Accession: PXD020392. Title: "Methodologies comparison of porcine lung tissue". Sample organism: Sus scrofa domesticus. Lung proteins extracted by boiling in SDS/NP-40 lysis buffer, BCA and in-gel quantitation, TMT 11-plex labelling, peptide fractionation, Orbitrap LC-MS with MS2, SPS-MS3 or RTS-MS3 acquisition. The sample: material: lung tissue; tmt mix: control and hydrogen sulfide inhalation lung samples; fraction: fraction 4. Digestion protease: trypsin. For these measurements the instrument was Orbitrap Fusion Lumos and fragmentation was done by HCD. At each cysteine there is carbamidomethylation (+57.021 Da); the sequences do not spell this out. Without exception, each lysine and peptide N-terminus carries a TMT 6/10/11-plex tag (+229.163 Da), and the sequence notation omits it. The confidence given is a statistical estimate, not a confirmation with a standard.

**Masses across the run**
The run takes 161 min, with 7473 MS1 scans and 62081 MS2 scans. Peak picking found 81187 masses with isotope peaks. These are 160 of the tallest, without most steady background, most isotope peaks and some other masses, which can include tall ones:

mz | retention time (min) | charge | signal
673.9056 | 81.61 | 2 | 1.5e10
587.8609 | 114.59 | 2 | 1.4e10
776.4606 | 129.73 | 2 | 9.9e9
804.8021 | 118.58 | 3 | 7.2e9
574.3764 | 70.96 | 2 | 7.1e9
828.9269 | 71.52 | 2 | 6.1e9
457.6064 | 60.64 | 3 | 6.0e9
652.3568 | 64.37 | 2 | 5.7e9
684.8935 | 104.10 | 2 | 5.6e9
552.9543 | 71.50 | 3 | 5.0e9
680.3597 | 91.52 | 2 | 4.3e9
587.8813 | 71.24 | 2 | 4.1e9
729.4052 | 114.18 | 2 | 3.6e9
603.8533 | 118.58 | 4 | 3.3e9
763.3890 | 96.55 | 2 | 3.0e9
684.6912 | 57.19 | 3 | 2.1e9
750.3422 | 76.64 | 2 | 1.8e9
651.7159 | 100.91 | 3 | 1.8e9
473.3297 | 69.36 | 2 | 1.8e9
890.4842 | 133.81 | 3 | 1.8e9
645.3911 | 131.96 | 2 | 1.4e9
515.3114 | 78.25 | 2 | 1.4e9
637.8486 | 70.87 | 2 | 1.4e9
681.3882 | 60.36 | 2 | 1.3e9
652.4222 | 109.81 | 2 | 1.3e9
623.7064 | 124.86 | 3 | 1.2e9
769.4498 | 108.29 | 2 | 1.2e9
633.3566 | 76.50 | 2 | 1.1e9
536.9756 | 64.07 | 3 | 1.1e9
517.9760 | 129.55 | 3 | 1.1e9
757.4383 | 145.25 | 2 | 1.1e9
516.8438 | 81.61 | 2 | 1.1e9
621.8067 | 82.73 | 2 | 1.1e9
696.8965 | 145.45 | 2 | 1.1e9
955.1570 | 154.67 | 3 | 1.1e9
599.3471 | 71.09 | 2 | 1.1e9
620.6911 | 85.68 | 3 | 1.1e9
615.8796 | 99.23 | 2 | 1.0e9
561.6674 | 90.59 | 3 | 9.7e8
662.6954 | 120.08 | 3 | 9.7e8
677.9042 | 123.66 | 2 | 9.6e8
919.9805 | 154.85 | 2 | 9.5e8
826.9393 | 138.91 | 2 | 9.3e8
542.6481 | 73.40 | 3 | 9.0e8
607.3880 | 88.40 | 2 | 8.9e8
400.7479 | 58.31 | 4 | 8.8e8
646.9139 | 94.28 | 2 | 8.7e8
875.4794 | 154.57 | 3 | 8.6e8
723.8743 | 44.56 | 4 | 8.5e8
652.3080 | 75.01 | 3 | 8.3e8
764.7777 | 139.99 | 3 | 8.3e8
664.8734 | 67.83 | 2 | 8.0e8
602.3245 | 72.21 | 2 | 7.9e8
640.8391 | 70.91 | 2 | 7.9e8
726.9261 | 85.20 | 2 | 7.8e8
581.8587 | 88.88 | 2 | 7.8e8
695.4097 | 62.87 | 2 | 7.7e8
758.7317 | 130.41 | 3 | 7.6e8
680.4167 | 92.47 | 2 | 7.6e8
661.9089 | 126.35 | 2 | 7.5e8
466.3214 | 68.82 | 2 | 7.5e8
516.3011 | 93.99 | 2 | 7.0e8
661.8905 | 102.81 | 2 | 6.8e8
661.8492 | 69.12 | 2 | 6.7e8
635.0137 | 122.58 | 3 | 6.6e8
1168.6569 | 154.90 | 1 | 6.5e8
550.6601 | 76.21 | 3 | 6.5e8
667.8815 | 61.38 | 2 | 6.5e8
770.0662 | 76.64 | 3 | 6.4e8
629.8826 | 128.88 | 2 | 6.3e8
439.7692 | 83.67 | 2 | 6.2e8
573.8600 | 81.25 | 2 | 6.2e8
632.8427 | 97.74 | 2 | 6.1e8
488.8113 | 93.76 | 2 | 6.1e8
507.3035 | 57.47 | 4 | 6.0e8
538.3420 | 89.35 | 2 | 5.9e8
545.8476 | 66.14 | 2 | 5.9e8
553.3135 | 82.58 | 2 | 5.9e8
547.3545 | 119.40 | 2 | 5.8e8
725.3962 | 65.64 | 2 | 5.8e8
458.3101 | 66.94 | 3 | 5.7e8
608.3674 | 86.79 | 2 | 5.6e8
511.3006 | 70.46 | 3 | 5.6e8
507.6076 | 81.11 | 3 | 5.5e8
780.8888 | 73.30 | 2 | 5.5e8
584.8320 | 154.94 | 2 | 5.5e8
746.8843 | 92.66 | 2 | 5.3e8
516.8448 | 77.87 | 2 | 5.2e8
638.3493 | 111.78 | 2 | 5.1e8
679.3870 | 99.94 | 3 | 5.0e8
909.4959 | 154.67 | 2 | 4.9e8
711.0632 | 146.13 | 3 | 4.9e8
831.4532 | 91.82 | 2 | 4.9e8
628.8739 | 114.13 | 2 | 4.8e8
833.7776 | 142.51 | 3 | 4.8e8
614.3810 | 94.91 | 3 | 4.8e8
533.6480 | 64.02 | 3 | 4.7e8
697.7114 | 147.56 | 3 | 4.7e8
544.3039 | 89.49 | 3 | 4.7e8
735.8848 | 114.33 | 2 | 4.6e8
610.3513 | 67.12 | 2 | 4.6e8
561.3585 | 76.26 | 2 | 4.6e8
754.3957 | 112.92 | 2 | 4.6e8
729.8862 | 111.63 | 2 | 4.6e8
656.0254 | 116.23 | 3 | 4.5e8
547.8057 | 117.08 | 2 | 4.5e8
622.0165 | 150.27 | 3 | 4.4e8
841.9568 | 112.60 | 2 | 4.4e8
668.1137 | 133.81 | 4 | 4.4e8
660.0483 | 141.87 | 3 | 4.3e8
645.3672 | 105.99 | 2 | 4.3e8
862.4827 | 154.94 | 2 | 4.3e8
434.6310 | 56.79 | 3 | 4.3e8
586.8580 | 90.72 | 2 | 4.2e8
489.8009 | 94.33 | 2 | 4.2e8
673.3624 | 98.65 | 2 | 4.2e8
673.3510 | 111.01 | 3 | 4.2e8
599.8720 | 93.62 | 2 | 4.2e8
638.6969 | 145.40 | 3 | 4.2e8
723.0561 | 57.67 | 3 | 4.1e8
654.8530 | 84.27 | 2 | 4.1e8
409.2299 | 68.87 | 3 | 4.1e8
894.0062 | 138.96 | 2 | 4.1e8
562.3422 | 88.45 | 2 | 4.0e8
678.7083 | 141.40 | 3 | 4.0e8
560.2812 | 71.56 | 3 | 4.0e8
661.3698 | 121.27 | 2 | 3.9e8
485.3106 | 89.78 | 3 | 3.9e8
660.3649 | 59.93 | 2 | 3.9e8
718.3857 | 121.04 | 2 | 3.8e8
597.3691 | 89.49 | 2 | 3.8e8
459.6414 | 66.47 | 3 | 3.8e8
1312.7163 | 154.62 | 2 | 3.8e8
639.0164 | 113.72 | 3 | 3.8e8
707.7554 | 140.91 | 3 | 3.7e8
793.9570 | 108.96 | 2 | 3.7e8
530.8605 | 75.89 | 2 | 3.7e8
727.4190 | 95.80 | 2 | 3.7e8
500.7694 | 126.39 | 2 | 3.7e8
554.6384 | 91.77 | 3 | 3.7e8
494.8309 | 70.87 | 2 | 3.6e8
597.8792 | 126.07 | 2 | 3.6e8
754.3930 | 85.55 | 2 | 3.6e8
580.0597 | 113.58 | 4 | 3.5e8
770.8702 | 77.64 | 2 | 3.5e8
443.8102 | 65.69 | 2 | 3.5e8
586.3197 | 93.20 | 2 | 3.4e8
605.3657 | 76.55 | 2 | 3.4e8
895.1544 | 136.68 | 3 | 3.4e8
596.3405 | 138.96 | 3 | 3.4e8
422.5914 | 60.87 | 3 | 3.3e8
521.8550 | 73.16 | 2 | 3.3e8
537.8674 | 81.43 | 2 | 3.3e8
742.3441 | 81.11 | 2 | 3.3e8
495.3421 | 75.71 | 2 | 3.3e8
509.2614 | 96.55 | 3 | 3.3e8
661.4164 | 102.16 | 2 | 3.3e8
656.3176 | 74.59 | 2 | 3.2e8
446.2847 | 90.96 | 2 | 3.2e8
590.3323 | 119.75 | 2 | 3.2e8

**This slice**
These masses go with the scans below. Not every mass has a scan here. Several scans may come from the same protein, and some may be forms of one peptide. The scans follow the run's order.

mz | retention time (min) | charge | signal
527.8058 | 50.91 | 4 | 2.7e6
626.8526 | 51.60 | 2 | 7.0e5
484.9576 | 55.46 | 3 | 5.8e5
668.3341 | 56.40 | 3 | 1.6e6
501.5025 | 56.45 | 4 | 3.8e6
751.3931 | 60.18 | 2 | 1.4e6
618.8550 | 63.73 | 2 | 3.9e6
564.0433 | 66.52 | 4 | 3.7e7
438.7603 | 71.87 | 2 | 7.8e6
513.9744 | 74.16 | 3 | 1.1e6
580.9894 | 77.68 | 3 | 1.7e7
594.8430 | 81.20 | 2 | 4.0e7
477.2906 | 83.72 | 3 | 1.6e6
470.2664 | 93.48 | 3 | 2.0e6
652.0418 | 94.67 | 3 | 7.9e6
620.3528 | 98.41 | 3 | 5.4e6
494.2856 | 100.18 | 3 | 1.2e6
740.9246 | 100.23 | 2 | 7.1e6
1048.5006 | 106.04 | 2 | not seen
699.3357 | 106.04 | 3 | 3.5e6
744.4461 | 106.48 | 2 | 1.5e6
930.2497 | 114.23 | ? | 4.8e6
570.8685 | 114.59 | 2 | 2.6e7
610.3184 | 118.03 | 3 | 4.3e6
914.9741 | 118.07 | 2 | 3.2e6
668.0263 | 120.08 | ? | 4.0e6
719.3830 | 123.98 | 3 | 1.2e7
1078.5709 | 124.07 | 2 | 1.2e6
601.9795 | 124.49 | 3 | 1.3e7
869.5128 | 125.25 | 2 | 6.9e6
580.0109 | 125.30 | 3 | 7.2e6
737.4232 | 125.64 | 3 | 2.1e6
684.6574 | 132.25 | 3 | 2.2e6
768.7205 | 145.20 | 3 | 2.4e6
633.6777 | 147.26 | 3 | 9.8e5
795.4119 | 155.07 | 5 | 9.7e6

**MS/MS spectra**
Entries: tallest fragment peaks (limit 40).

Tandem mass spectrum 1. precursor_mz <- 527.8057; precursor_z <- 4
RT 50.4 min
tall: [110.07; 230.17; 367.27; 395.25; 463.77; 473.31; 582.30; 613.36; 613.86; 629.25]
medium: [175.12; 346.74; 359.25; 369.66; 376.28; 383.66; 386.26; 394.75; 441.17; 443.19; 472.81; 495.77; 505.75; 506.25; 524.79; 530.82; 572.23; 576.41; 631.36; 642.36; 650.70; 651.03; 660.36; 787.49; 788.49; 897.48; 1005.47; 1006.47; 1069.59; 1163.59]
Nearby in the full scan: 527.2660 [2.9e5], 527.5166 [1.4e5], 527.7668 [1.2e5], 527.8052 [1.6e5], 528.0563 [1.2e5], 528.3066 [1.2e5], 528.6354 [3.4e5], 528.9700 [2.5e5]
Fragment ions:
y1: 376.28
y2²⁺: 367.27
y4²⁺: 473.31
y5²⁺: 530.82
y8²⁺: 660.36
b3²⁺: 395.25
b6²⁺: 524.79
b7: 1163.59
b7²⁺: 582.30
whole tag: 230.17
Top candidate: SKN[Deamidated]GSDDPDKK
Assignment confidence: 98%
Alternative assignments: none close

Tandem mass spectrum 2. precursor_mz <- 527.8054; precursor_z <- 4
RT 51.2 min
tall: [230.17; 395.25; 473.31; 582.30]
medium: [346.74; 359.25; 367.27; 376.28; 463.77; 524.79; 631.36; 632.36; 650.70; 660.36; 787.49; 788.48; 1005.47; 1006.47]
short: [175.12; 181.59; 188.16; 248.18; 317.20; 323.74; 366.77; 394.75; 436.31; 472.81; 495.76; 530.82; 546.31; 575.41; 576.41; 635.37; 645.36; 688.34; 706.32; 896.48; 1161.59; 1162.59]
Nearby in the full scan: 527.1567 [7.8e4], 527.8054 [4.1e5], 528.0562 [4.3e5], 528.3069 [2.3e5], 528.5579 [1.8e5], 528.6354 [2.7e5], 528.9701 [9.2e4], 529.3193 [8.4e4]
The same precursor as scan 1. Shared peaks include scan 1's b3²⁺, b6²⁺, b7²⁺, y1, y2²⁺, y4²⁺, y5²⁺ and y8²⁺.
Fragment ions:
y1: 376.28
y2²⁺: 367.27
y4²⁺: 473.31
y5²⁺: 530.82
y8²⁺: 660.36
b1: 317.20
b3²⁺: 395.25
b6²⁺: 524.79
b7²⁺: 582.30
b9²⁺: 688.34
whole tag: 230.17
Top candidate: SKN[Deamidated]GSDDPDKK
Assignment confidence: 99%
Alternative assignments: none close

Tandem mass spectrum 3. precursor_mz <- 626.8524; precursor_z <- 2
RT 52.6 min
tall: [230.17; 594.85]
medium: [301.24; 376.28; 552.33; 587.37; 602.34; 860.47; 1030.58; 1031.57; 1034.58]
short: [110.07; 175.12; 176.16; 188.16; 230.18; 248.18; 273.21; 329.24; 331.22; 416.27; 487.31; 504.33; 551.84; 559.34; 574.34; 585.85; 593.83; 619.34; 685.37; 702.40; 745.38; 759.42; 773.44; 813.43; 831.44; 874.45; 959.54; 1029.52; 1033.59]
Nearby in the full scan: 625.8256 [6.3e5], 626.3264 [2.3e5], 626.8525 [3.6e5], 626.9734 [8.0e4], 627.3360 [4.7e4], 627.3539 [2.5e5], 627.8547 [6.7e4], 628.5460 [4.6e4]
Fragment ions:
y1: 376.28
y2: 504.33
b1: 329.24
b2: 416.27
b4: 602.34
y2-NH3: 487.31
y3-CH4SO: 587.37
y5-CH4SO: 773.44
y6-CH4SO: 860.47
b5-CH4SO: 685.37
b6-CH4SO: 813.43
a1: 301.24
a4: 574.34
prec-CH4SO²⁺: 594.85
whole tag: 230.17
Top candidate: VSGEM[Oxidation]QK
Assignment confidence: 90%
Alternative assignments: none close

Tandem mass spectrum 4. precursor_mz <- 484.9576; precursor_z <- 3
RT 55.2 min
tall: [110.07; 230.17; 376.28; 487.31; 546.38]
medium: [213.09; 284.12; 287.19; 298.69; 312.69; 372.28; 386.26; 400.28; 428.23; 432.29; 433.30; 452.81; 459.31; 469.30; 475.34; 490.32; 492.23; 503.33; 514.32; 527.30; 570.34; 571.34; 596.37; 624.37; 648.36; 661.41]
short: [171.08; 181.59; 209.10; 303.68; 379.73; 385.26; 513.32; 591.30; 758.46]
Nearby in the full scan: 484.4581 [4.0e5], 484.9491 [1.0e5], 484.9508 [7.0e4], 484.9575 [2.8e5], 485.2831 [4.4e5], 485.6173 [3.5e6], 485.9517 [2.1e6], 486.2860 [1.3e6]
Fragment ions:
y1: 376.28
y2: 475.34
y3: 546.38
y4: 661.41
y5: 758.46
y5²⁺: 379.73
y8²⁺: 527.30
b1: 287.19
b2: 400.28
b3: 487.31
b4: 624.37
b4²⁺: 312.69
b3-H2O: 469.30
b4-H2O²⁺: 303.68
a2: 372.28
a3: 459.31
a4: 596.37
HA internal: 209.10
PN[Deamidated] internal: 213.09
APN[Deamidated] internal: 284.12
Imm-H: 110.07
whole tag: 230.17
Top candidate: GISHAPN[Deamidated]AVK
Assignment confidence: 99%
Alternative assignments: none close

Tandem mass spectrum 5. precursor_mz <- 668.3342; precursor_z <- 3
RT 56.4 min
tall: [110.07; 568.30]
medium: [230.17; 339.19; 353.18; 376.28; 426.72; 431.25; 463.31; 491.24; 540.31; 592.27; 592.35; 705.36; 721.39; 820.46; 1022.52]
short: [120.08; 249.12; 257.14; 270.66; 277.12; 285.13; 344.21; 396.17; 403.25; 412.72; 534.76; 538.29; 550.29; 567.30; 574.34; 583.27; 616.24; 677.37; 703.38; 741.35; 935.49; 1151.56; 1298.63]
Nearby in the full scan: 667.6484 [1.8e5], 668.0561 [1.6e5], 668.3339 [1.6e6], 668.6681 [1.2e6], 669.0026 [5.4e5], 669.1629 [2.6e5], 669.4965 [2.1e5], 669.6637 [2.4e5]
Fragment ions:
y1: 376.28
y2: 463.31
y3: 592.35
y4: 721.39
y5: 820.46
y6: 935.49
y7: 1022.52
y8: 1151.56
y9: 1298.63
b1: 344.21
b2: 431.25
b3: 568.30
b4: 705.36
b4²⁺: 353.18
b5²⁺: 426.72
b6²⁺: 491.24
b7²⁺: 534.76
b8²⁺: 592.27
y3-H2O: 574.34
y4-H2O: 703.38
b3-H2O: 550.29
b8-H2O²⁺: 583.27
a2: 403.25
a3: 540.31
a4: 677.37
FE-CO internal: 249.12
HF-CO internal: 257.14
FE internal: 277.12
HF internal: 285.13
Imm-H: 110.07
Imm-F: 120.08
whole tag: 230.17
Top candidate: NSHHFESDVEESK
Assignment confidence: 99%
Alternative assignments: none close

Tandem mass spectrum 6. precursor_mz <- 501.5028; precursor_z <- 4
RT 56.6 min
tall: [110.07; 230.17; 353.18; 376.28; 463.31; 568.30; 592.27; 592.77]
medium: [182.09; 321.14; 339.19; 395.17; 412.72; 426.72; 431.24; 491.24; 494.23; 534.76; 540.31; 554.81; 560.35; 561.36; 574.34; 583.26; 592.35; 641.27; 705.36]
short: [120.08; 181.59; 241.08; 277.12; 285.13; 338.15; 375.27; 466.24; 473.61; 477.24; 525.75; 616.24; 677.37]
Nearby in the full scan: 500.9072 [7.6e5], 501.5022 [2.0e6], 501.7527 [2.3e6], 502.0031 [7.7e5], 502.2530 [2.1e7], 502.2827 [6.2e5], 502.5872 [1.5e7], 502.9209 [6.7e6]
The same neutral mass as scan 5, at another charge and at about the same time. The peaks in common include scan 5's b4²⁺, b5²⁺, b6²⁺, b7²⁺, b8²⁺, y1, y2 and y3.
Fragment ions:
y1: 376.28
y2: 463.31
y3: 592.35
b2: 431.24
b3: 568.30
b4: 705.36
b4²⁺: 353.18
b5²⁺: 426.72
b6²⁺: 491.24
b7²⁺: 534.76
b8²⁺: 592.27
y3-H2O: 574.34
b7-H2O²⁺: 525.75
b8-H2O²⁺: 583.26
a3: 540.31
a4: 677.37
FE internal: 277.12
HF internal: 285.13
Imm-H: 110.07
Imm-F: 120.08
whole tag: 230.17
b8²⁺+i: 592.77
Top candidate: NSHHFESDVEESK
Assignment confidence: 99%
Alternative assignments: none close

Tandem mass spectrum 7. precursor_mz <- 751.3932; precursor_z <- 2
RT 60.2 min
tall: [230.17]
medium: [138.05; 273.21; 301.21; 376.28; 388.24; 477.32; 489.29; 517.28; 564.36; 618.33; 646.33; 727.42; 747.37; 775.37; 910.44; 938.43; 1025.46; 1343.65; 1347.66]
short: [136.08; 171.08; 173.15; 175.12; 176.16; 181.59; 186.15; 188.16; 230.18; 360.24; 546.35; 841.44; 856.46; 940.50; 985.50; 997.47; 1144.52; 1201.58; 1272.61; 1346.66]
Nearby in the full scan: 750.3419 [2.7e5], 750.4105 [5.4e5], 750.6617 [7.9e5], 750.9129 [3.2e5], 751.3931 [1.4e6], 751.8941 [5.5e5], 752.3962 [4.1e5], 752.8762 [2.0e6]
Fragment ions:
y1: 376.28
y2: 477.32
y3: 564.36
y4: 727.42
y5: 856.46
y6: 985.50
y8: 1201.58
b1: 301.21
b2: 388.24
b3: 517.28
b4: 646.33
b5: 775.37
b6: 938.43
b7: 1025.46
y3-H2O: 546.35
a1: 273.21
a2: 360.24
a3: 489.29
a4: 618.33
a5: 747.37
a6: 910.44
a7: 997.47
Imm-Y: 136.08
whole tag: 230.17
Top candidate: ASEEEYSTK
Assignment confidence: 99%
Alternative assignments: none close

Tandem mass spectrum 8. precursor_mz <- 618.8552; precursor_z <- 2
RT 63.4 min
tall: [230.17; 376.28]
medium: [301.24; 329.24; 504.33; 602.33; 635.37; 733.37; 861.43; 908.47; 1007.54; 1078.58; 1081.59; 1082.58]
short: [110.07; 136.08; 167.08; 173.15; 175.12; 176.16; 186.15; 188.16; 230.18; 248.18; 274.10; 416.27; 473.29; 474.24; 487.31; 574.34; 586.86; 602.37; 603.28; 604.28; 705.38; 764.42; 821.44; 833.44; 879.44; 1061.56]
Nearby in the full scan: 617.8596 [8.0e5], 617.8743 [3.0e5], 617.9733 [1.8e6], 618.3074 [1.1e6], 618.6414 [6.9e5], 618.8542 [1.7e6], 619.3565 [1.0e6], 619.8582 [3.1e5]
Compared with scan 3, the neutral mass is about 15.99 Da lighter. Recurring here: scan 3's b1, b2, b4, y1 and y2.
Fragment ions:
y1: 376.28
y2: 504.33
y3: 635.37
y4: 764.42
y5: 821.44
y6: 908.47
b1: 329.24
b2: 416.27
b3: 473.29
b4: 602.33
b5: 733.37
b6: 861.43
y2-NH3: 487.31
a1: 301.24
a4: 574.34
a5: 705.38
a6: 833.44
SGE internal: 274.10
whole tag: 230.17
Top candidate: VSGEMQK
Assignment confidence: 99%
Alternative assignments: none close

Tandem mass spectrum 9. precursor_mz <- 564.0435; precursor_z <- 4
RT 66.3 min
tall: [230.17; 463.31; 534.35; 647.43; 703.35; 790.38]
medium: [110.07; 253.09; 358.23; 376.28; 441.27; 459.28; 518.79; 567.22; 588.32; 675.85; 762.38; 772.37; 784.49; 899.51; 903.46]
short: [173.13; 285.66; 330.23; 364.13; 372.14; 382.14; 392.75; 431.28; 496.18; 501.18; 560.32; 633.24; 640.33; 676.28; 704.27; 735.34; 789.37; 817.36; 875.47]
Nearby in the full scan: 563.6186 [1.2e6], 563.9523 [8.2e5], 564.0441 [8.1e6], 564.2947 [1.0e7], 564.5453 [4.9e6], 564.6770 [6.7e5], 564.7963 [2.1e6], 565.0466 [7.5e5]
Fragment ions:
y1: 376.28
y2: 463.31
y3: 534.35
y4: 647.43
y5: 784.49
y5²⁺: 392.75
y6: 899.51
y7²⁺: 518.79
y9²⁺: 640.33
y10²⁺: 675.85
b1: 358.23
b2: 459.28
b3: 588.32
b4: 703.35
b5: 790.38
b6: 903.46
b11²⁺: 735.34
b2-H2O: 441.27
b5-H2O: 772.37
a1: 330.23
a2: 431.28
a3: 560.32
a5: 762.38
a6: 875.47
HD internal: 253.09
EHD-H2O internal: 364.13
EHD internal: 382.14
NEHD internal: 496.18
Imm-H: 110.07
whole tag: 230.17
Top candidate: QTEDSLANEHDHLASK
Assignment confidence: 99%
Alternative assignments: none close

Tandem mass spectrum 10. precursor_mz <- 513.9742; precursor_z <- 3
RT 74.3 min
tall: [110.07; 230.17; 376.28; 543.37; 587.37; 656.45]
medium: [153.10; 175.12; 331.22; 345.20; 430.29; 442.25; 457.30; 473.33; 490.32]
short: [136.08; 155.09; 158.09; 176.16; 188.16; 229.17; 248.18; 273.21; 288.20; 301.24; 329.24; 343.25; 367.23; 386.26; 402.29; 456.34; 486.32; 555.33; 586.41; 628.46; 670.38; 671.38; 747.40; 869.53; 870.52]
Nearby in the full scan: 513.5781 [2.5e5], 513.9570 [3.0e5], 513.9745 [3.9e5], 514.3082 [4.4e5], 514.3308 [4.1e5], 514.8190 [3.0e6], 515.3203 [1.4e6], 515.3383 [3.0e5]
Fragment ions:
y1: 376.28
y2: 490.32
y3: 587.37
y4: 747.40
b1: 331.22
b2: 430.29
b3: 543.37
b4: 656.45
a2: 402.29
a4: 628.46
Imm-H: 110.07
whole tag: 230.17
Top candidate: TVLIHCPNK
Assignment confidence: 99%
Alternative assignments: none close

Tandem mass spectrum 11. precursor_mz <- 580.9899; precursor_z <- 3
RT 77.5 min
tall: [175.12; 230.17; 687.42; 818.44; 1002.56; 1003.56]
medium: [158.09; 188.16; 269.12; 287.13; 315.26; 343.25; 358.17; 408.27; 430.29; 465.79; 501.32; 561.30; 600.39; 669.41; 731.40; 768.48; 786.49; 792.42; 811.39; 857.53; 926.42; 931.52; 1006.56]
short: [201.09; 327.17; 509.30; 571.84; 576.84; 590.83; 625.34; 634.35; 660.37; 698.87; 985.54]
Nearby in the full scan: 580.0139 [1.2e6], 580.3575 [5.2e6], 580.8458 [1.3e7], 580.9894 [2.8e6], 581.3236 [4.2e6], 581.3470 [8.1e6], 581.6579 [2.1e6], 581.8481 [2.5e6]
Fragment ions:
y1: 175.12
y5: 561.30
y7: 811.39
y8: 926.42
b3²⁺: 408.27
b4²⁺: 465.79
b5²⁺: 509.30
b6²⁺: 590.83
b7²⁺: 634.35
b8²⁺: 698.87
y1-NH3: 158.09
b7-H2O²⁺: 625.34
whole tag: 230.17
Top candidate: KLDDSYSEAVR
Assignment confidence: 99%
Alternative assignments: none close
Probably co-isolated: ISAVSVAER (2+), giving b2 430.29, b3 501.32, b4 600.39, y6 660.37, b5 687.42, y7 731.40, b6 786.49, y8 818.44, b7 857.53

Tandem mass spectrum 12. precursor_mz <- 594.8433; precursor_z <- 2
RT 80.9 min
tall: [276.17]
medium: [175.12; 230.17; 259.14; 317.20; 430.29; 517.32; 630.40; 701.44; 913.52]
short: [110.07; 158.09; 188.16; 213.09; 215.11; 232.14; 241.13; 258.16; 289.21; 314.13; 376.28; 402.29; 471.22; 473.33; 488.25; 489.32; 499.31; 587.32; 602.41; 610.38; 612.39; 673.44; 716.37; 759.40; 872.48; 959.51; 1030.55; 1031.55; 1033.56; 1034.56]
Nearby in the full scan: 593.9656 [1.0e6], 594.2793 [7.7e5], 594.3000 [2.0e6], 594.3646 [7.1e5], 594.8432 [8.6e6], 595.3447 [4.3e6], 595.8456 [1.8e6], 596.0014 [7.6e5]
Fragment ions:
y1: 175.12
y2: 276.17
y7: 759.40
y8: 872.48
b1: 317.20
b2: 430.29
b3: 517.32
b7: 913.52
y1-NH3: 158.09
y2-H2O: 258.16
y2-NH3: 259.14
b3-H2O: 499.31
a1: 289.21
a2: 402.29
a3: 489.32
whole tag: 230.17
Top candidate: SLSTPPTTR
Assignment confidence: 95%
Alternative assignments: none close

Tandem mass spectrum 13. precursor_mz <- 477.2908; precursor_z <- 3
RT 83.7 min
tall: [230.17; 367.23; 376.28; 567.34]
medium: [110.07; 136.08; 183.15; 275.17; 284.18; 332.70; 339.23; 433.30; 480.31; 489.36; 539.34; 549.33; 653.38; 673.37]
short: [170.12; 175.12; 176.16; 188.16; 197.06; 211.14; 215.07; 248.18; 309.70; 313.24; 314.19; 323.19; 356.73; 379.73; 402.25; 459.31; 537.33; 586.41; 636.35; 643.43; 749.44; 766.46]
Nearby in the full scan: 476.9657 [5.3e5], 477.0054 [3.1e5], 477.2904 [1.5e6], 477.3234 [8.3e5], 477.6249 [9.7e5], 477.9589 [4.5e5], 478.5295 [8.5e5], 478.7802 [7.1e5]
Fragment ions:
y1: 376.28
y2: 539.34
y3: 653.38
y4: 766.46
b1: 367.23
b2: 480.31
b3: 567.34
b3²⁺: 284.18
b4²⁺: 332.70
y3-NH3: 636.35
y4-NH3: 749.44
b3-H2O: 549.33
b3-H2O²⁺: 275.17
a1: 339.23
PL-CO internal: 183.15
PL internal: 211.14
Imm-H: 110.07
Imm-Y: 136.08
whole tag: 230.17
Top candidate: HLSPLNYK
Assignment confidence: 99%
Alternative assignments: none close

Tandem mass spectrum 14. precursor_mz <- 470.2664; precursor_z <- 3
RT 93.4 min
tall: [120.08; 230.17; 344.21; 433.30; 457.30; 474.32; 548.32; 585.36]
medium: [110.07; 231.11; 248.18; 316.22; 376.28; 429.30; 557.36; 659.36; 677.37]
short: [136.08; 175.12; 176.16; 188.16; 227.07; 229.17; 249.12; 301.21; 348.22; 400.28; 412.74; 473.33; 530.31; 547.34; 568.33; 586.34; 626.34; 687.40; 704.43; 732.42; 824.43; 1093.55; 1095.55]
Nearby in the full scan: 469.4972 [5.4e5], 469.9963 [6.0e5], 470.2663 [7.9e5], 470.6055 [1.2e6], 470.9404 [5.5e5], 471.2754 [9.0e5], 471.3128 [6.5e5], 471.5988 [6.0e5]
Fragment ions:
y1: 376.28
y2: 433.30
y3: 548.32
y4: 677.37
y5: 824.43
b1: 344.21
b2: 457.30
b3: 585.36
b4: 732.42
y3-H2O: 530.31
y4-H2O: 659.36
b3-NH3: 568.33
a1: 316.22
a2: 429.30
a3: 557.36
a4: 704.43
Imm-F: 120.08
whole tag: 230.17
Top candidate: NLQFEDGK
Assignment confidence: 99%
Alternative assignments: none close

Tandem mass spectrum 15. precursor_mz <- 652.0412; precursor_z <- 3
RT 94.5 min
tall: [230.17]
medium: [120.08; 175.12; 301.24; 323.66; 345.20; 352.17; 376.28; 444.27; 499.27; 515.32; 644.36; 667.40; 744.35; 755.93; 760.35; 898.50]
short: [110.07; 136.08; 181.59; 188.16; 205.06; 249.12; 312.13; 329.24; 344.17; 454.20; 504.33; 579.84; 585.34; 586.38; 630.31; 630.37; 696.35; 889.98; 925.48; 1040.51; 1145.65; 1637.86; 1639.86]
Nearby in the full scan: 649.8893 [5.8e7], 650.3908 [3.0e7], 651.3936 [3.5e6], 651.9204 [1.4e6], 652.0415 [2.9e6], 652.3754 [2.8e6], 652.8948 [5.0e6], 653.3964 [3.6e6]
Fragment ions:
y1: 376.28
y2: 504.33
y3: 667.40
y5: 925.48
y6: 1040.51
y8²⁺: 755.93
b1: 329.24
b2: 444.27
b5²⁺: 515.32
b6²⁺: 579.84
b7²⁺: 644.36
a1: 301.24
DLK internal: 586.38
Imm-Y: 136.08
whole tag: 230.17
Top candidate: VDLKDEEYQK
Assignment confidence: 99%
Alternative assignments: none close

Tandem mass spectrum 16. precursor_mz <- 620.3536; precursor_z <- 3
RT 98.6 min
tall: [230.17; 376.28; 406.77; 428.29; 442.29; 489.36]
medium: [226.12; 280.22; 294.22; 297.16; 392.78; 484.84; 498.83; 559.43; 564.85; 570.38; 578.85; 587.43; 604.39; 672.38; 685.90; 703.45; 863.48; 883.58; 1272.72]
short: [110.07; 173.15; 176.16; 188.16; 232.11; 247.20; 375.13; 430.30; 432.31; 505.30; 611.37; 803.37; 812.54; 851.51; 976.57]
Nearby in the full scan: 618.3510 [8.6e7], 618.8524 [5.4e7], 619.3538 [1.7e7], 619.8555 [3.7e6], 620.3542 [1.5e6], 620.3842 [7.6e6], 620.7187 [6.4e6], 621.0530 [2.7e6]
Fragment ions:
y1: 376.28
b3-NH3: 611.37
whole tag: 230.17
Top candidate: ELRPNEEVTWK
Assignment confidence: 45%
Alternative assignments: none close
Probably co-isolated: KPQAICVDIK (3+), giving y2 489.36, y3 604.39, y4 703.45, b3 812.54, y5 863.48, b4 883.58, y6 976.57, y9 1272.72

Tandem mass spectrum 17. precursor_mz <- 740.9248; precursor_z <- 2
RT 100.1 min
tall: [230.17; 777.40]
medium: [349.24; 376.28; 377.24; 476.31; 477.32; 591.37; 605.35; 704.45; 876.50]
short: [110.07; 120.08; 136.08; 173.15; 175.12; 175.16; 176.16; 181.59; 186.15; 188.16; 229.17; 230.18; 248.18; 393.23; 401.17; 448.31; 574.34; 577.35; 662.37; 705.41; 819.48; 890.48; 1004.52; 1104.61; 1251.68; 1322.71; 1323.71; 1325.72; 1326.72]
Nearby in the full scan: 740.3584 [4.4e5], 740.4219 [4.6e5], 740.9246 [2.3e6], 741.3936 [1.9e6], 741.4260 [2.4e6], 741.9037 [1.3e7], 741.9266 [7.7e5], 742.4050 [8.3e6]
Fragment ions:
y1: 376.28
y2: 477.32
y3: 591.37
y4: 704.45
y5: 819.48
y6: 876.50
y8: 1104.61
b1: 377.24
b2: 476.31
b3: 605.35
b4: 662.37
b5: 777.40
b6: 890.48
b7: 1004.52
y3-NH3: 574.34
a1: 349.24
a2: 448.31
a3: 577.35
VEGD internal: 401.17
Imm-F: 120.08
whole tag: 230.17
Top candidate: FVEGDINTK
Assignment confidence: 99%
Alternative assignments: none close

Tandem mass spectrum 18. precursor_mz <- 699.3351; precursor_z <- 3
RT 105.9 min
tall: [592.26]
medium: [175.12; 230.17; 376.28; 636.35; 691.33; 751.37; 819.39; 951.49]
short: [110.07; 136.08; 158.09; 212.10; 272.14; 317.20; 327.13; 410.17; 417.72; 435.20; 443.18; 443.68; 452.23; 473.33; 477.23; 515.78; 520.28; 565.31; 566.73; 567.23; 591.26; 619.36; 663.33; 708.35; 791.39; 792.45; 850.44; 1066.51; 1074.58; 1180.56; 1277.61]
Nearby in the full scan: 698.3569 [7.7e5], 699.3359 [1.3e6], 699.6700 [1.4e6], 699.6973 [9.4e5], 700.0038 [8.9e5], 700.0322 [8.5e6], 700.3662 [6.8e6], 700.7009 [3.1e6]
Fragment ions:
y1: 175.12
y3: 452.23
y4: 565.31
y5: 636.35
y6: 751.37
y7: 850.44
y8: 951.49
y9: 1066.51
y10: 1180.56
y11: 1277.61
b1: 317.20
b2: 477.23
b3: 592.26
b4: 691.33
b5: 819.39
y1-NH3: 158.09
y2-NH3: 272.14
y3-NH3: 435.20
a4: 663.33
a5: 791.39
PN internal: 212.10
PND internal: 327.13
Imm-Y: 136.08
whole tag: 230.17
Top candidate: SCDVQPNDTVDALYNR
Assignment confidence: 99%
Alternative assignments: none close

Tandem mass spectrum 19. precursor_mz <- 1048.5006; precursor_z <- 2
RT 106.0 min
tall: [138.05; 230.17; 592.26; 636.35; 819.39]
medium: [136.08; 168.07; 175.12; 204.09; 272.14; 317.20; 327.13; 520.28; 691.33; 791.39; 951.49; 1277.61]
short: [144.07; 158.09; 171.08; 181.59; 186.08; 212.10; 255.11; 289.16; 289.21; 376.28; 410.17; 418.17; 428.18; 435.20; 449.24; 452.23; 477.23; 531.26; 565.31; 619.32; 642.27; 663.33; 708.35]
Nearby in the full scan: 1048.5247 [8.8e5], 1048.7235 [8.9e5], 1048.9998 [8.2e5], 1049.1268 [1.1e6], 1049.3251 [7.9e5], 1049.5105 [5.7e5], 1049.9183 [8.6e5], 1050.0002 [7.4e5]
Same neutral mass as scan 18, in a different charge state and at about the same time. Recurring here: scan 18's b4, b5, y1, y3, y4, y5, y8 and y11.
Fragment ions:
y1: 175.12
y2: 289.16
y3: 452.23
y4: 565.31
y5: 636.35
y8: 951.49
y11: 1277.61
b1: 317.20
b2: 477.23
b3: 592.26
b4: 691.33
b5: 819.39
y1-NH3: 158.09
y2-NH3: 272.14
y3-NH3: 435.20
y5-NH3: 619.32
a1: 289.21
a2: 449.24
a4: 663.33
a5: 791.39
PN internal: 212.10
PND internal: 327.13
PNDT internal: 428.18
PNDTVD internal: 642.27
Imm-Y: 136.08
whole tag: 230.17
Top candidate: SCDVQPNDTVDALYNR
Assignment confidence: 99%
Alternative assignments: none close

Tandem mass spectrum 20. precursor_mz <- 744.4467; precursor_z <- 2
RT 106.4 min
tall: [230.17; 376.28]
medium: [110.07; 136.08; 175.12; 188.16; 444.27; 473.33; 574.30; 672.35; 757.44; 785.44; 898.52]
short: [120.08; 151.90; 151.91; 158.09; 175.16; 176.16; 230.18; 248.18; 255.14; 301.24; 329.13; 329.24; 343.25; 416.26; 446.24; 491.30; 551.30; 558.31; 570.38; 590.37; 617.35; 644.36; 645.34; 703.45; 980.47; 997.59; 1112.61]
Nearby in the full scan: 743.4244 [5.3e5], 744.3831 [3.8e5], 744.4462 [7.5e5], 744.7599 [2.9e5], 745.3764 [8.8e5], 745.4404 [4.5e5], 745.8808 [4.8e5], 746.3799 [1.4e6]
Fragment ions:
y1: 376.28
y2: 491.30
y3: 590.37
y4: 703.45
b1: 329.24
b2: 444.27
b3: 558.31
b4: 672.35
b5: 785.44
b6: 898.52
b7: 997.59
b8: 1112.61
a1: 301.24
a4: 644.36
a5: 757.44
whole tag: 230.17
Top candidate: VDNNLIVDK
Assignment confidence: 99%
Alternative assignments: none close

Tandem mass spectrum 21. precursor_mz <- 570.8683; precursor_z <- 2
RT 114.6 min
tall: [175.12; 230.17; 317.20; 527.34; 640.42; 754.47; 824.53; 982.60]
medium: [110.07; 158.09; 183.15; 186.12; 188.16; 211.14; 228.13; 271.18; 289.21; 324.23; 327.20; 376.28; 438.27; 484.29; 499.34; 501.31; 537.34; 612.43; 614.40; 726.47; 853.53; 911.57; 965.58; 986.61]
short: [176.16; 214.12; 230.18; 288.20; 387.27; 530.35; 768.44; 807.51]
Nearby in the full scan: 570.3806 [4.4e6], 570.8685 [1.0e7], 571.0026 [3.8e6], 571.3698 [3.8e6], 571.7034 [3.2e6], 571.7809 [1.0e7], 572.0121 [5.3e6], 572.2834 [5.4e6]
Fragment ions:
y1: 175.12
y2: 288.20
y3: 387.27
y4: 501.31
y5: 614.40
y7: 824.53
b1: 317.20
b3: 527.34
b4: 640.42
b5: 754.47
b6: 853.53
y1-NH3: 158.09
y2-NH3: 271.18
y4-NH3: 484.29
y7-NH3: 807.51
a1: 289.21
a3: 499.34
a4: 612.43
a5: 726.47
PL-CO internal: 183.15
NV-CO internal: 186.12
PL internal: 211.14
NV internal: 214.12
IN internal: 228.13
PLI internal: 324.23
INV internal: 327.20
PLIN internal: 438.27
PLINV internal: 537.34
whole tag: 230.17
Top candidate: SPLINVLR
Assignment confidence: 99%
Alternative assignments: none close

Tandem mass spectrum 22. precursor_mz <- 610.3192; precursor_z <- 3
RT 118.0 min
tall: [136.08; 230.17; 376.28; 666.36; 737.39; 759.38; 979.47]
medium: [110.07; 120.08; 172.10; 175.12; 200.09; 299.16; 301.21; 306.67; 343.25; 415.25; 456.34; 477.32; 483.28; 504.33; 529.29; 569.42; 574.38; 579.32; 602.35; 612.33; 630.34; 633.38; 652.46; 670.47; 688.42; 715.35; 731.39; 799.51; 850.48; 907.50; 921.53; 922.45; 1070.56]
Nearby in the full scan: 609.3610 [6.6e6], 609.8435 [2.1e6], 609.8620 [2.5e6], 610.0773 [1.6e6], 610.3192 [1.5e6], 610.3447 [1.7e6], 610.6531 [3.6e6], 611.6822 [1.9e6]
Fragment ions:
y1: 175.12
y5: 579.32
y6: 666.36
y7: 737.39
y8: 850.48
y9: 907.50
y10: 1070.56
b1: 301.21
b2: 415.25
b3: 529.29
b4: 630.34
b5: 759.38
b6: 922.45
b7: 979.47
b4-H2O: 612.33
a4: 602.35
a5: 731.39
Imm-F: 120.08
Imm-Y: 136.08
whole tag: 230.17
Top candidate: ANNTEYGLASGVFTR
Assignment confidence: 99%
Alternative assignments: none close

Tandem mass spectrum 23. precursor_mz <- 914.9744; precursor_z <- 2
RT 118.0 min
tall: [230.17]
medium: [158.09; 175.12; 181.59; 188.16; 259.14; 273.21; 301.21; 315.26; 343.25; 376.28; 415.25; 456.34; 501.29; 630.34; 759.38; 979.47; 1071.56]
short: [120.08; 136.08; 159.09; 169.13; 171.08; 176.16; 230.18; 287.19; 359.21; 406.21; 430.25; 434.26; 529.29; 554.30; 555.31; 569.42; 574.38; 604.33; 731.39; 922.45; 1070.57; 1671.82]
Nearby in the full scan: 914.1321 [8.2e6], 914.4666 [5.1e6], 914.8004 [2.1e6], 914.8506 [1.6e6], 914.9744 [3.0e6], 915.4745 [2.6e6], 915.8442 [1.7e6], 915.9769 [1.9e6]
Same neutral mass as scan 22, in a different charge state and at about the same time. Shared peaks include scan 22's b2, b3, b4, b5, b6, b7, y1 and y10.
Fragment ions:
y1: 175.12
y10: 1070.57
b1: 301.21
b2: 415.25
b3: 529.29
b4: 630.34
b5: 759.38
b6: 922.45
b7: 979.47
y1-NH3: 158.09
y2-NH3: 259.14
y3-NH3: 406.21
a1: 273.21
a5: 731.39
Imm-F: 120.08
Imm-Y: 136.08
whole tag: 230.17
Top candidate: ANNTEYGLASGVFTR
Assignment confidence: 99%
Alternative assignments: none close

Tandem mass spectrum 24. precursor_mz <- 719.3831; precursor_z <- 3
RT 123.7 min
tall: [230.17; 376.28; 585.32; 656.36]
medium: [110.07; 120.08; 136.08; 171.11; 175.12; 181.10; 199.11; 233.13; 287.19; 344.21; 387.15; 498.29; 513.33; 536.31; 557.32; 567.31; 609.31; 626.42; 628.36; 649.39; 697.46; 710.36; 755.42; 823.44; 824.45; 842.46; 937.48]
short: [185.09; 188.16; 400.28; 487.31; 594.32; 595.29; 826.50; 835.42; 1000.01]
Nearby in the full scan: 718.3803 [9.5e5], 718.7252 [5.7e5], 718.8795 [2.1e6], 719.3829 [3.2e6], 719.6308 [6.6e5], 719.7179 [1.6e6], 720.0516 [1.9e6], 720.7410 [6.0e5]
Fragment ions:
y1: 376.28
y2: 536.31
y3: 649.39
b3: 609.31
b4: 710.36
b5: 823.44
b6: 937.48
Imm-Y: 136.08
whole tag: 230.17
Top candidate: TYDTINPTDGSIICK
Assignment confidence: 99%
Alternative assignments: none close
Probably co-isolated: GGPGSAVSPYPTFNPSSDVEALHK (4+), giving b2 344.21, b4 498.29, y2 513.33, b5 585.32, y3 626.42, b6 656.36, y4 697.46, b7 755.42, y5 826.50, b8 842.46

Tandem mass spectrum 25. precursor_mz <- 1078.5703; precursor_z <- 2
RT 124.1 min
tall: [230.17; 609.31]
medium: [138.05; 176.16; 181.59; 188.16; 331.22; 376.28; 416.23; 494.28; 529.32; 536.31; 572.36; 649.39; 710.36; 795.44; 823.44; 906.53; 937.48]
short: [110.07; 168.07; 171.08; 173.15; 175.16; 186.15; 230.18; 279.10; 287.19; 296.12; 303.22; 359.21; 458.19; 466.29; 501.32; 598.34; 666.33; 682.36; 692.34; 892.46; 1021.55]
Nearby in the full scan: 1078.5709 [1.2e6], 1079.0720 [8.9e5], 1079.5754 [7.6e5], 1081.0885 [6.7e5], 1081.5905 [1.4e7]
The same neutral mass as scan 24, in a different charge state and at about the same time. The peaks in common include scan 24's b3, b4, b5, b6, y1, y2 and y3.
Fragment ions:
y1: 376.28
y2: 536.31
y3: 649.39
y6: 906.53
y7: 1021.55
b1: 331.22
b2: 494.28
b3: 609.31
b4: 710.36
b5: 823.44
b6: 937.48
b4-H2O: 692.34
a1: 303.22
a2: 466.29
a4: 682.36
a5: 795.44
YD internal: 279.10
PTDGS internal: 458.19
whole tag: 230.17
Top candidate: TYDTINPTDGSIICK
Assignment confidence: 99%
Alternative assignments: none close

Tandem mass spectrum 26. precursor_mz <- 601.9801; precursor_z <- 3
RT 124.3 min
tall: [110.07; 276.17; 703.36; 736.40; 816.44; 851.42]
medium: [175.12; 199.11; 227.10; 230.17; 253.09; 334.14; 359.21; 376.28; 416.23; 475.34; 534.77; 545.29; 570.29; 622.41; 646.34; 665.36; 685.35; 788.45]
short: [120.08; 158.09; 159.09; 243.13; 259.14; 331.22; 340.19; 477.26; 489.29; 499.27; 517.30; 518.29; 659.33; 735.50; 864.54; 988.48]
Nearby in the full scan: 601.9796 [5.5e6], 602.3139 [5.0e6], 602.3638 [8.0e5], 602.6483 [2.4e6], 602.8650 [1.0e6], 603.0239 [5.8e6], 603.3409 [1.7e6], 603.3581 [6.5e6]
Fragment ions:
y1: 175.12
y2: 276.17
y4: 518.29
y5: 665.36
y6: 736.40
y7: 851.42
y8: 988.48
b1: 359.21
b2: 545.29
b3: 646.34
b4: 703.36
b5: 816.44
b6²⁺: 477.26
b7²⁺: 534.77
b8²⁺: 570.29
y1-NH3: 158.09
y2-NH3: 259.14
b4-H2O: 685.35
a1: 331.22
a2: 517.30
a5: 788.45
LE internal: 243.13
HD internal: 253.09
DAF internal: 334.14
Imm-H: 110.07
Imm-F: 120.08
Imm-W: 159.09
whole tag: 230.17
Top candidate: EWTGLHDAFLETR
Assignment confidence: 99%
Alternative assignments: none close

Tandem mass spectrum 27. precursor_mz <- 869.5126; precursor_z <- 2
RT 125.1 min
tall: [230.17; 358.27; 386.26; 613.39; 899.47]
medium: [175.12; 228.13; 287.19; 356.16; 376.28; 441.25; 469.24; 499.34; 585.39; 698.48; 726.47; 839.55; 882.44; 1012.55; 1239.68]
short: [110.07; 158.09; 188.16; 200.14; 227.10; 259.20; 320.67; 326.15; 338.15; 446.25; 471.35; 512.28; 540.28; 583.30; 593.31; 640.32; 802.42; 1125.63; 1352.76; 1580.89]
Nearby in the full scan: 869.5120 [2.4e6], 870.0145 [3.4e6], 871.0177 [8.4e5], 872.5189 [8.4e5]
Fragment ions:
y1: 175.12
y9: 802.42
y10: 899.47
y11: 1012.55
y12: 1125.63
y13: 1239.68
y14: 1352.76
b1: 287.19
b2: 386.26
b3: 499.34
b4: 613.39
b5: 726.47
b6: 839.55
y1-NH3: 158.09
y10-NH3: 882.44
a1: 259.20
a2: 358.27
a3: 471.35
a4: 585.39
a5: 698.48
IN-CO internal: 200.14
IN internal: 228.13
PGSGG internal: 356.16
PGSGGI internal: 469.24
whole tag: 230.17
Top candidate: GVINIIPGSGGIAGQR
Assignment confidence: 99%
Alternative assignments: none close

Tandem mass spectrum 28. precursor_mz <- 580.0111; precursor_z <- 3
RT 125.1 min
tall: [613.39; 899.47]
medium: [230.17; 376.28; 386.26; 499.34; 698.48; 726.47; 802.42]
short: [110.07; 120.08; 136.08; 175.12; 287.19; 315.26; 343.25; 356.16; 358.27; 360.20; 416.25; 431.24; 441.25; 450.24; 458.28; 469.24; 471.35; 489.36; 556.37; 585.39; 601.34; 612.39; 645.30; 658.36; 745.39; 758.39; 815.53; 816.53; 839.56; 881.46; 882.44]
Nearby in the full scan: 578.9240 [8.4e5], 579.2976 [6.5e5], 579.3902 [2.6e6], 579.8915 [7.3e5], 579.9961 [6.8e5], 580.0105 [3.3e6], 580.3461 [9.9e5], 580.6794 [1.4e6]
Same neutral mass as scan 27, at another charge and at about the same time. Shared peaks include that scan's b2, b3, b4, b5, b6, y1, y9 and y10.
Fragment ions:
y1: 175.12
y3: 360.20
y4: 431.24
y6: 601.34
y7: 658.36
y8: 745.39
y9: 802.42
y10: 899.47
y10²⁺: 450.24
b1: 287.19
b2: 386.26
b3: 499.34
b4: 613.39
b5: 726.47
b6: 839.56
y10-H2O: 881.46
y10-NH3: 882.44
a2: 358.27
a3: 471.35
a4: 585.39
a5: 698.48
PGSGG internal: 356.16
PGSGGI internal: 469.24
whole tag: 230.17
Top candidate: GVINIIPGSGGIAGQR
Assignment confidence: 99%
Alternative assignments: none close

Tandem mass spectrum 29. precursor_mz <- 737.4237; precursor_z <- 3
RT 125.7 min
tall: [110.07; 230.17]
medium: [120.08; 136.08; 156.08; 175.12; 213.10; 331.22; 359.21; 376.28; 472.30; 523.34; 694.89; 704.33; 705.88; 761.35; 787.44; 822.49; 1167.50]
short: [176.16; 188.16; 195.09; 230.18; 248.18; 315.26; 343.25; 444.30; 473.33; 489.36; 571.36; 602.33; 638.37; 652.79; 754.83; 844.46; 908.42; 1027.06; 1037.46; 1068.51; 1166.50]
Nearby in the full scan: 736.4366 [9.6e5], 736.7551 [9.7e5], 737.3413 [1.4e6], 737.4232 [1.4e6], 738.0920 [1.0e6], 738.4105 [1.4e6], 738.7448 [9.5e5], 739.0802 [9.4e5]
Fragment ions:
y1: 376.28
y2: 523.34
y3: 638.37
y5: 822.49
b1: 359.21
b2: 472.30
b3: 571.36
b5: 787.44
b8²⁺: 694.89
b11²⁺: 844.46
a1: 331.22
a2: 444.30
DKE internal: 602.33
Imm-F: 120.08
whole tag: 230.17
Top candidate: EIVTDKEDALDFK
Assignment confidence: 99%
Alternative assignments: none close

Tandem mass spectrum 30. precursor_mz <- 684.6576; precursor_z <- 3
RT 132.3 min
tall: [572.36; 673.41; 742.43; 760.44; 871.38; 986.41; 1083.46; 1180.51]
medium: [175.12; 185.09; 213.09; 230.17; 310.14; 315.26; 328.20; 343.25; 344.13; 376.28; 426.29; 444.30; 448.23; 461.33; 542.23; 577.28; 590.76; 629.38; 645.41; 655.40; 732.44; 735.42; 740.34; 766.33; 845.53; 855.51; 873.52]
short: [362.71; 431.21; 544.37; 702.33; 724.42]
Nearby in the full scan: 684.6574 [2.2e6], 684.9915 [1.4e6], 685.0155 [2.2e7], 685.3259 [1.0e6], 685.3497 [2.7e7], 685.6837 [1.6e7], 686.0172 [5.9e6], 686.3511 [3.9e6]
Fragment ions: nothing assigned
Top candidate: unassigned
Seems to contain ions of: ITQTSLPPDMYECLR (3+), giving y1 175.12, b2 444.30, y3 448.23, b3 572.36, y4 577.28, b4 673.41, y5 740.34, b5 760.44, y6 871.38, b6 873.52, y7 986.41, y8 1083.46, y9 1180.51

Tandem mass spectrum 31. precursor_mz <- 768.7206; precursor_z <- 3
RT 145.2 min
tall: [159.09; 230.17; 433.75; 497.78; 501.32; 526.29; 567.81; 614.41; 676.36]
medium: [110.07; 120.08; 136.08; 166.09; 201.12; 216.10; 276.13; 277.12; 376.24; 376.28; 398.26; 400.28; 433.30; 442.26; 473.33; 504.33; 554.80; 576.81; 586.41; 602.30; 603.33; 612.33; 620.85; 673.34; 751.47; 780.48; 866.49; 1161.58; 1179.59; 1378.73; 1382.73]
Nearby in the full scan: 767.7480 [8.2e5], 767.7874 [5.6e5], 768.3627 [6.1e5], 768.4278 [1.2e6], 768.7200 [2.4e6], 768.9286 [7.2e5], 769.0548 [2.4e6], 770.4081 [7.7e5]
Fragment ions: nothing assigned
Top candidate: none found

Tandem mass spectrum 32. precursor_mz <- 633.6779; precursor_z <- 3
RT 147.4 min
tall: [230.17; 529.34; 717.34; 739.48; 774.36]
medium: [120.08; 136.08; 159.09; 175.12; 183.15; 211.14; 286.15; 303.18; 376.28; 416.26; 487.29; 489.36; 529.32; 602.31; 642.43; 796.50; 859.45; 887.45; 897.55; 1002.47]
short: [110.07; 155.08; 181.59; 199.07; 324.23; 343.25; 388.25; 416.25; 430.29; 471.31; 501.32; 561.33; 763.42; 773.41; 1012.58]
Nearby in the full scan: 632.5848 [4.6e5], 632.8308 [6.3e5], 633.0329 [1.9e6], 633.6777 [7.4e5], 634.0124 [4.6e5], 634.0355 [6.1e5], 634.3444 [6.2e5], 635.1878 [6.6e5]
Fragment ions:
y1: 175.12
y2: 303.18
y3: 416.26
y4: 529.34
y5: 642.43
y6: 739.48
y7: 796.50
y8: 897.55
y9: 1012.58
b1: 416.25
b2: 487.29
b3: 602.31
b4: 717.34
b5: 774.36
b6: 887.45
b7: 1002.47
y2-NH3: 286.15
a1: 388.25
a6: 859.45
GP internal: 155.08
PI-CO internal: 183.15
PI internal: 211.14
PIL internal: 324.23
Imm-W: 159.09
whole tag: 230.17
Top candidate: WADDGLDTGPILLQR
Assignment confidence: 99%
Alternative assignments: none close

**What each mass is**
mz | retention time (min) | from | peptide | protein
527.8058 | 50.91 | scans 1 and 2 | SKN[Deamidated]GSDDPDKK | KTN1
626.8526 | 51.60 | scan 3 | VSGEM[Oxidation]QK | PHPT1
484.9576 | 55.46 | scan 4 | GISHAPN[Deamidated]AVK | GGH
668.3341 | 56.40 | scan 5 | NSHHFESDVEESK | GGH
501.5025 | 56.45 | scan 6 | NSHHFESDVEESK | GGH
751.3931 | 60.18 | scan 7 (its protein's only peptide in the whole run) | ASEEEYSTK | Tropomyosin alpha-4 chain (A0A481CYG3) (rests on one peptide)
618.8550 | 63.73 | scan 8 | VSGEMQK | PHPT1
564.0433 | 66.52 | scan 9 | QTEDSLANEHDHLASK | KTN1
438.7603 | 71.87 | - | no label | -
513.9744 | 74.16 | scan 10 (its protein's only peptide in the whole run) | TVLIHCPNK | Mitochondrial poly(A) polymerase (A0A4X1UKY8) (rests on one peptide)
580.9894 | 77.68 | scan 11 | KLDDSYSEAVR | KTN1
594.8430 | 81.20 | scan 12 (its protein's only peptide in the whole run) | SLSTPPTTR | Exonuclease 1 (A0A4X1T6P3) (rests on one peptide)
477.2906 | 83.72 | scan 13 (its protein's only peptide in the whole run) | HLSPLNYK | TMEM63A (rests on one peptide)
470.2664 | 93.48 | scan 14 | NLQFEDGK | formyltetrahydrofolate dehydrogenase (A0A480RJA2)
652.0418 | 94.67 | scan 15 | VDLKDEEYQK | GGH
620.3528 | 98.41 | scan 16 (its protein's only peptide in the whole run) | ELRPNEEVTWK (only a guess) | NADH dehydrogenase [ubiquinone] 1 beta subcomplex subunit 1 (A0A480JM54), if the peptide is right (rests on one peptide)
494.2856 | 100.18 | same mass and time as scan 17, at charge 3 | FVEGDINTK | PCCA
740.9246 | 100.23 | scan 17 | FVEGDINTK | PCCA
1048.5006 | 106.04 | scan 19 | SCDVQPNDTVDALYNR | formyltetrahydrofolate dehydrogenase (A0A480RJA2)
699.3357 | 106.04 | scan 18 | SCDVQPNDTVDALYNR | formyltetrahydrofolate dehydrogenase (A0A480RJA2)
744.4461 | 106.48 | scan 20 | VDNNLIVDK | CDK13
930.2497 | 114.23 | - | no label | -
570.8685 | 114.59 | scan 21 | SPLINVLR | Sphingomyelin phosphodiesterase 2 (A0A4X1V7X9)
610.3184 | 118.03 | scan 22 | ANNTEYGLASGVFTR | formyltetrahydrofolate dehydrogenase (A0A480RJA2)
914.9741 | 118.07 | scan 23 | ANNTEYGLASGVFTR | formyltetrahydrofolate dehydrogenase (A0A480RJA2)
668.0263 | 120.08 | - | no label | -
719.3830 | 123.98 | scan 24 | TYDTINPTDGSIICK | formyltetrahydrofolate dehydrogenase (A0A480RJA2)
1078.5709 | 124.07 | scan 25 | TYDTINPTDGSIICK | formyltetrahydrofolate dehydrogenase (A0A480RJA2)
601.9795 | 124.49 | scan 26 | EWTGLHDAFLETR | Sphingomyelin phosphodiesterase 2 (A0A4X1V7X9)
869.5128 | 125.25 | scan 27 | GVINIIPGSGGIAGQR | formyltetrahydrofolate dehydrogenase (A0A480RJA2)
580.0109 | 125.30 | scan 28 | GVINIIPGSGGIAGQR | formyltetrahydrofolate dehydrogenase (A0A480RJA2)
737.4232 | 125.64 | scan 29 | EIVTDKEDALDFK | CDK13
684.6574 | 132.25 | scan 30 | no label | -
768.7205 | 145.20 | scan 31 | no label | -
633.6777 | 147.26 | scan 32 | WADDGLDTGPILLQR | formyltetrahydrofolate dehydrogenase (A0A480RJA2)
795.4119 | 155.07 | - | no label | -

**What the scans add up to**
- Scans 1, 2, 9 and 11: 3 peptides of Kinectin 1 (KTN1, A0A4X1W7P8). These scans cover residues 170-180, 618-633 and 1240-1250 of its 1380 residues.
- Scans 4, 5, 6 and 15: 3 peptides of folate gamma-glutamyl hydrolase (GGH, A0A8D1S6A7). These scans cover residues 111-120, 292-301 and 317-329 of its 353 residues.
- Scans 14, 18, 19, 22, 23, 24, 25, 27, 28 and 32: 6 peptides of formyltetrahydrofolate dehydrogenase (A0A480RJA2). These scans cover residues 158-188, 312-319, 459-473, 642-657 and 848-862 of its 939 residues.
- Scans 20 and 29: 2 peptides of Cyclin dependent kinase 13 (CDK13, F1SSC2). These scans cover residues 549-557 and 770-782 of its 1513 residues.
- Scans 21 and 26: 2 peptides of Sphingomyelin phosphodiesterase 2 (A0A4X1V7X9). These scans cover residues 193-205 and 333-340 of its 456 residues.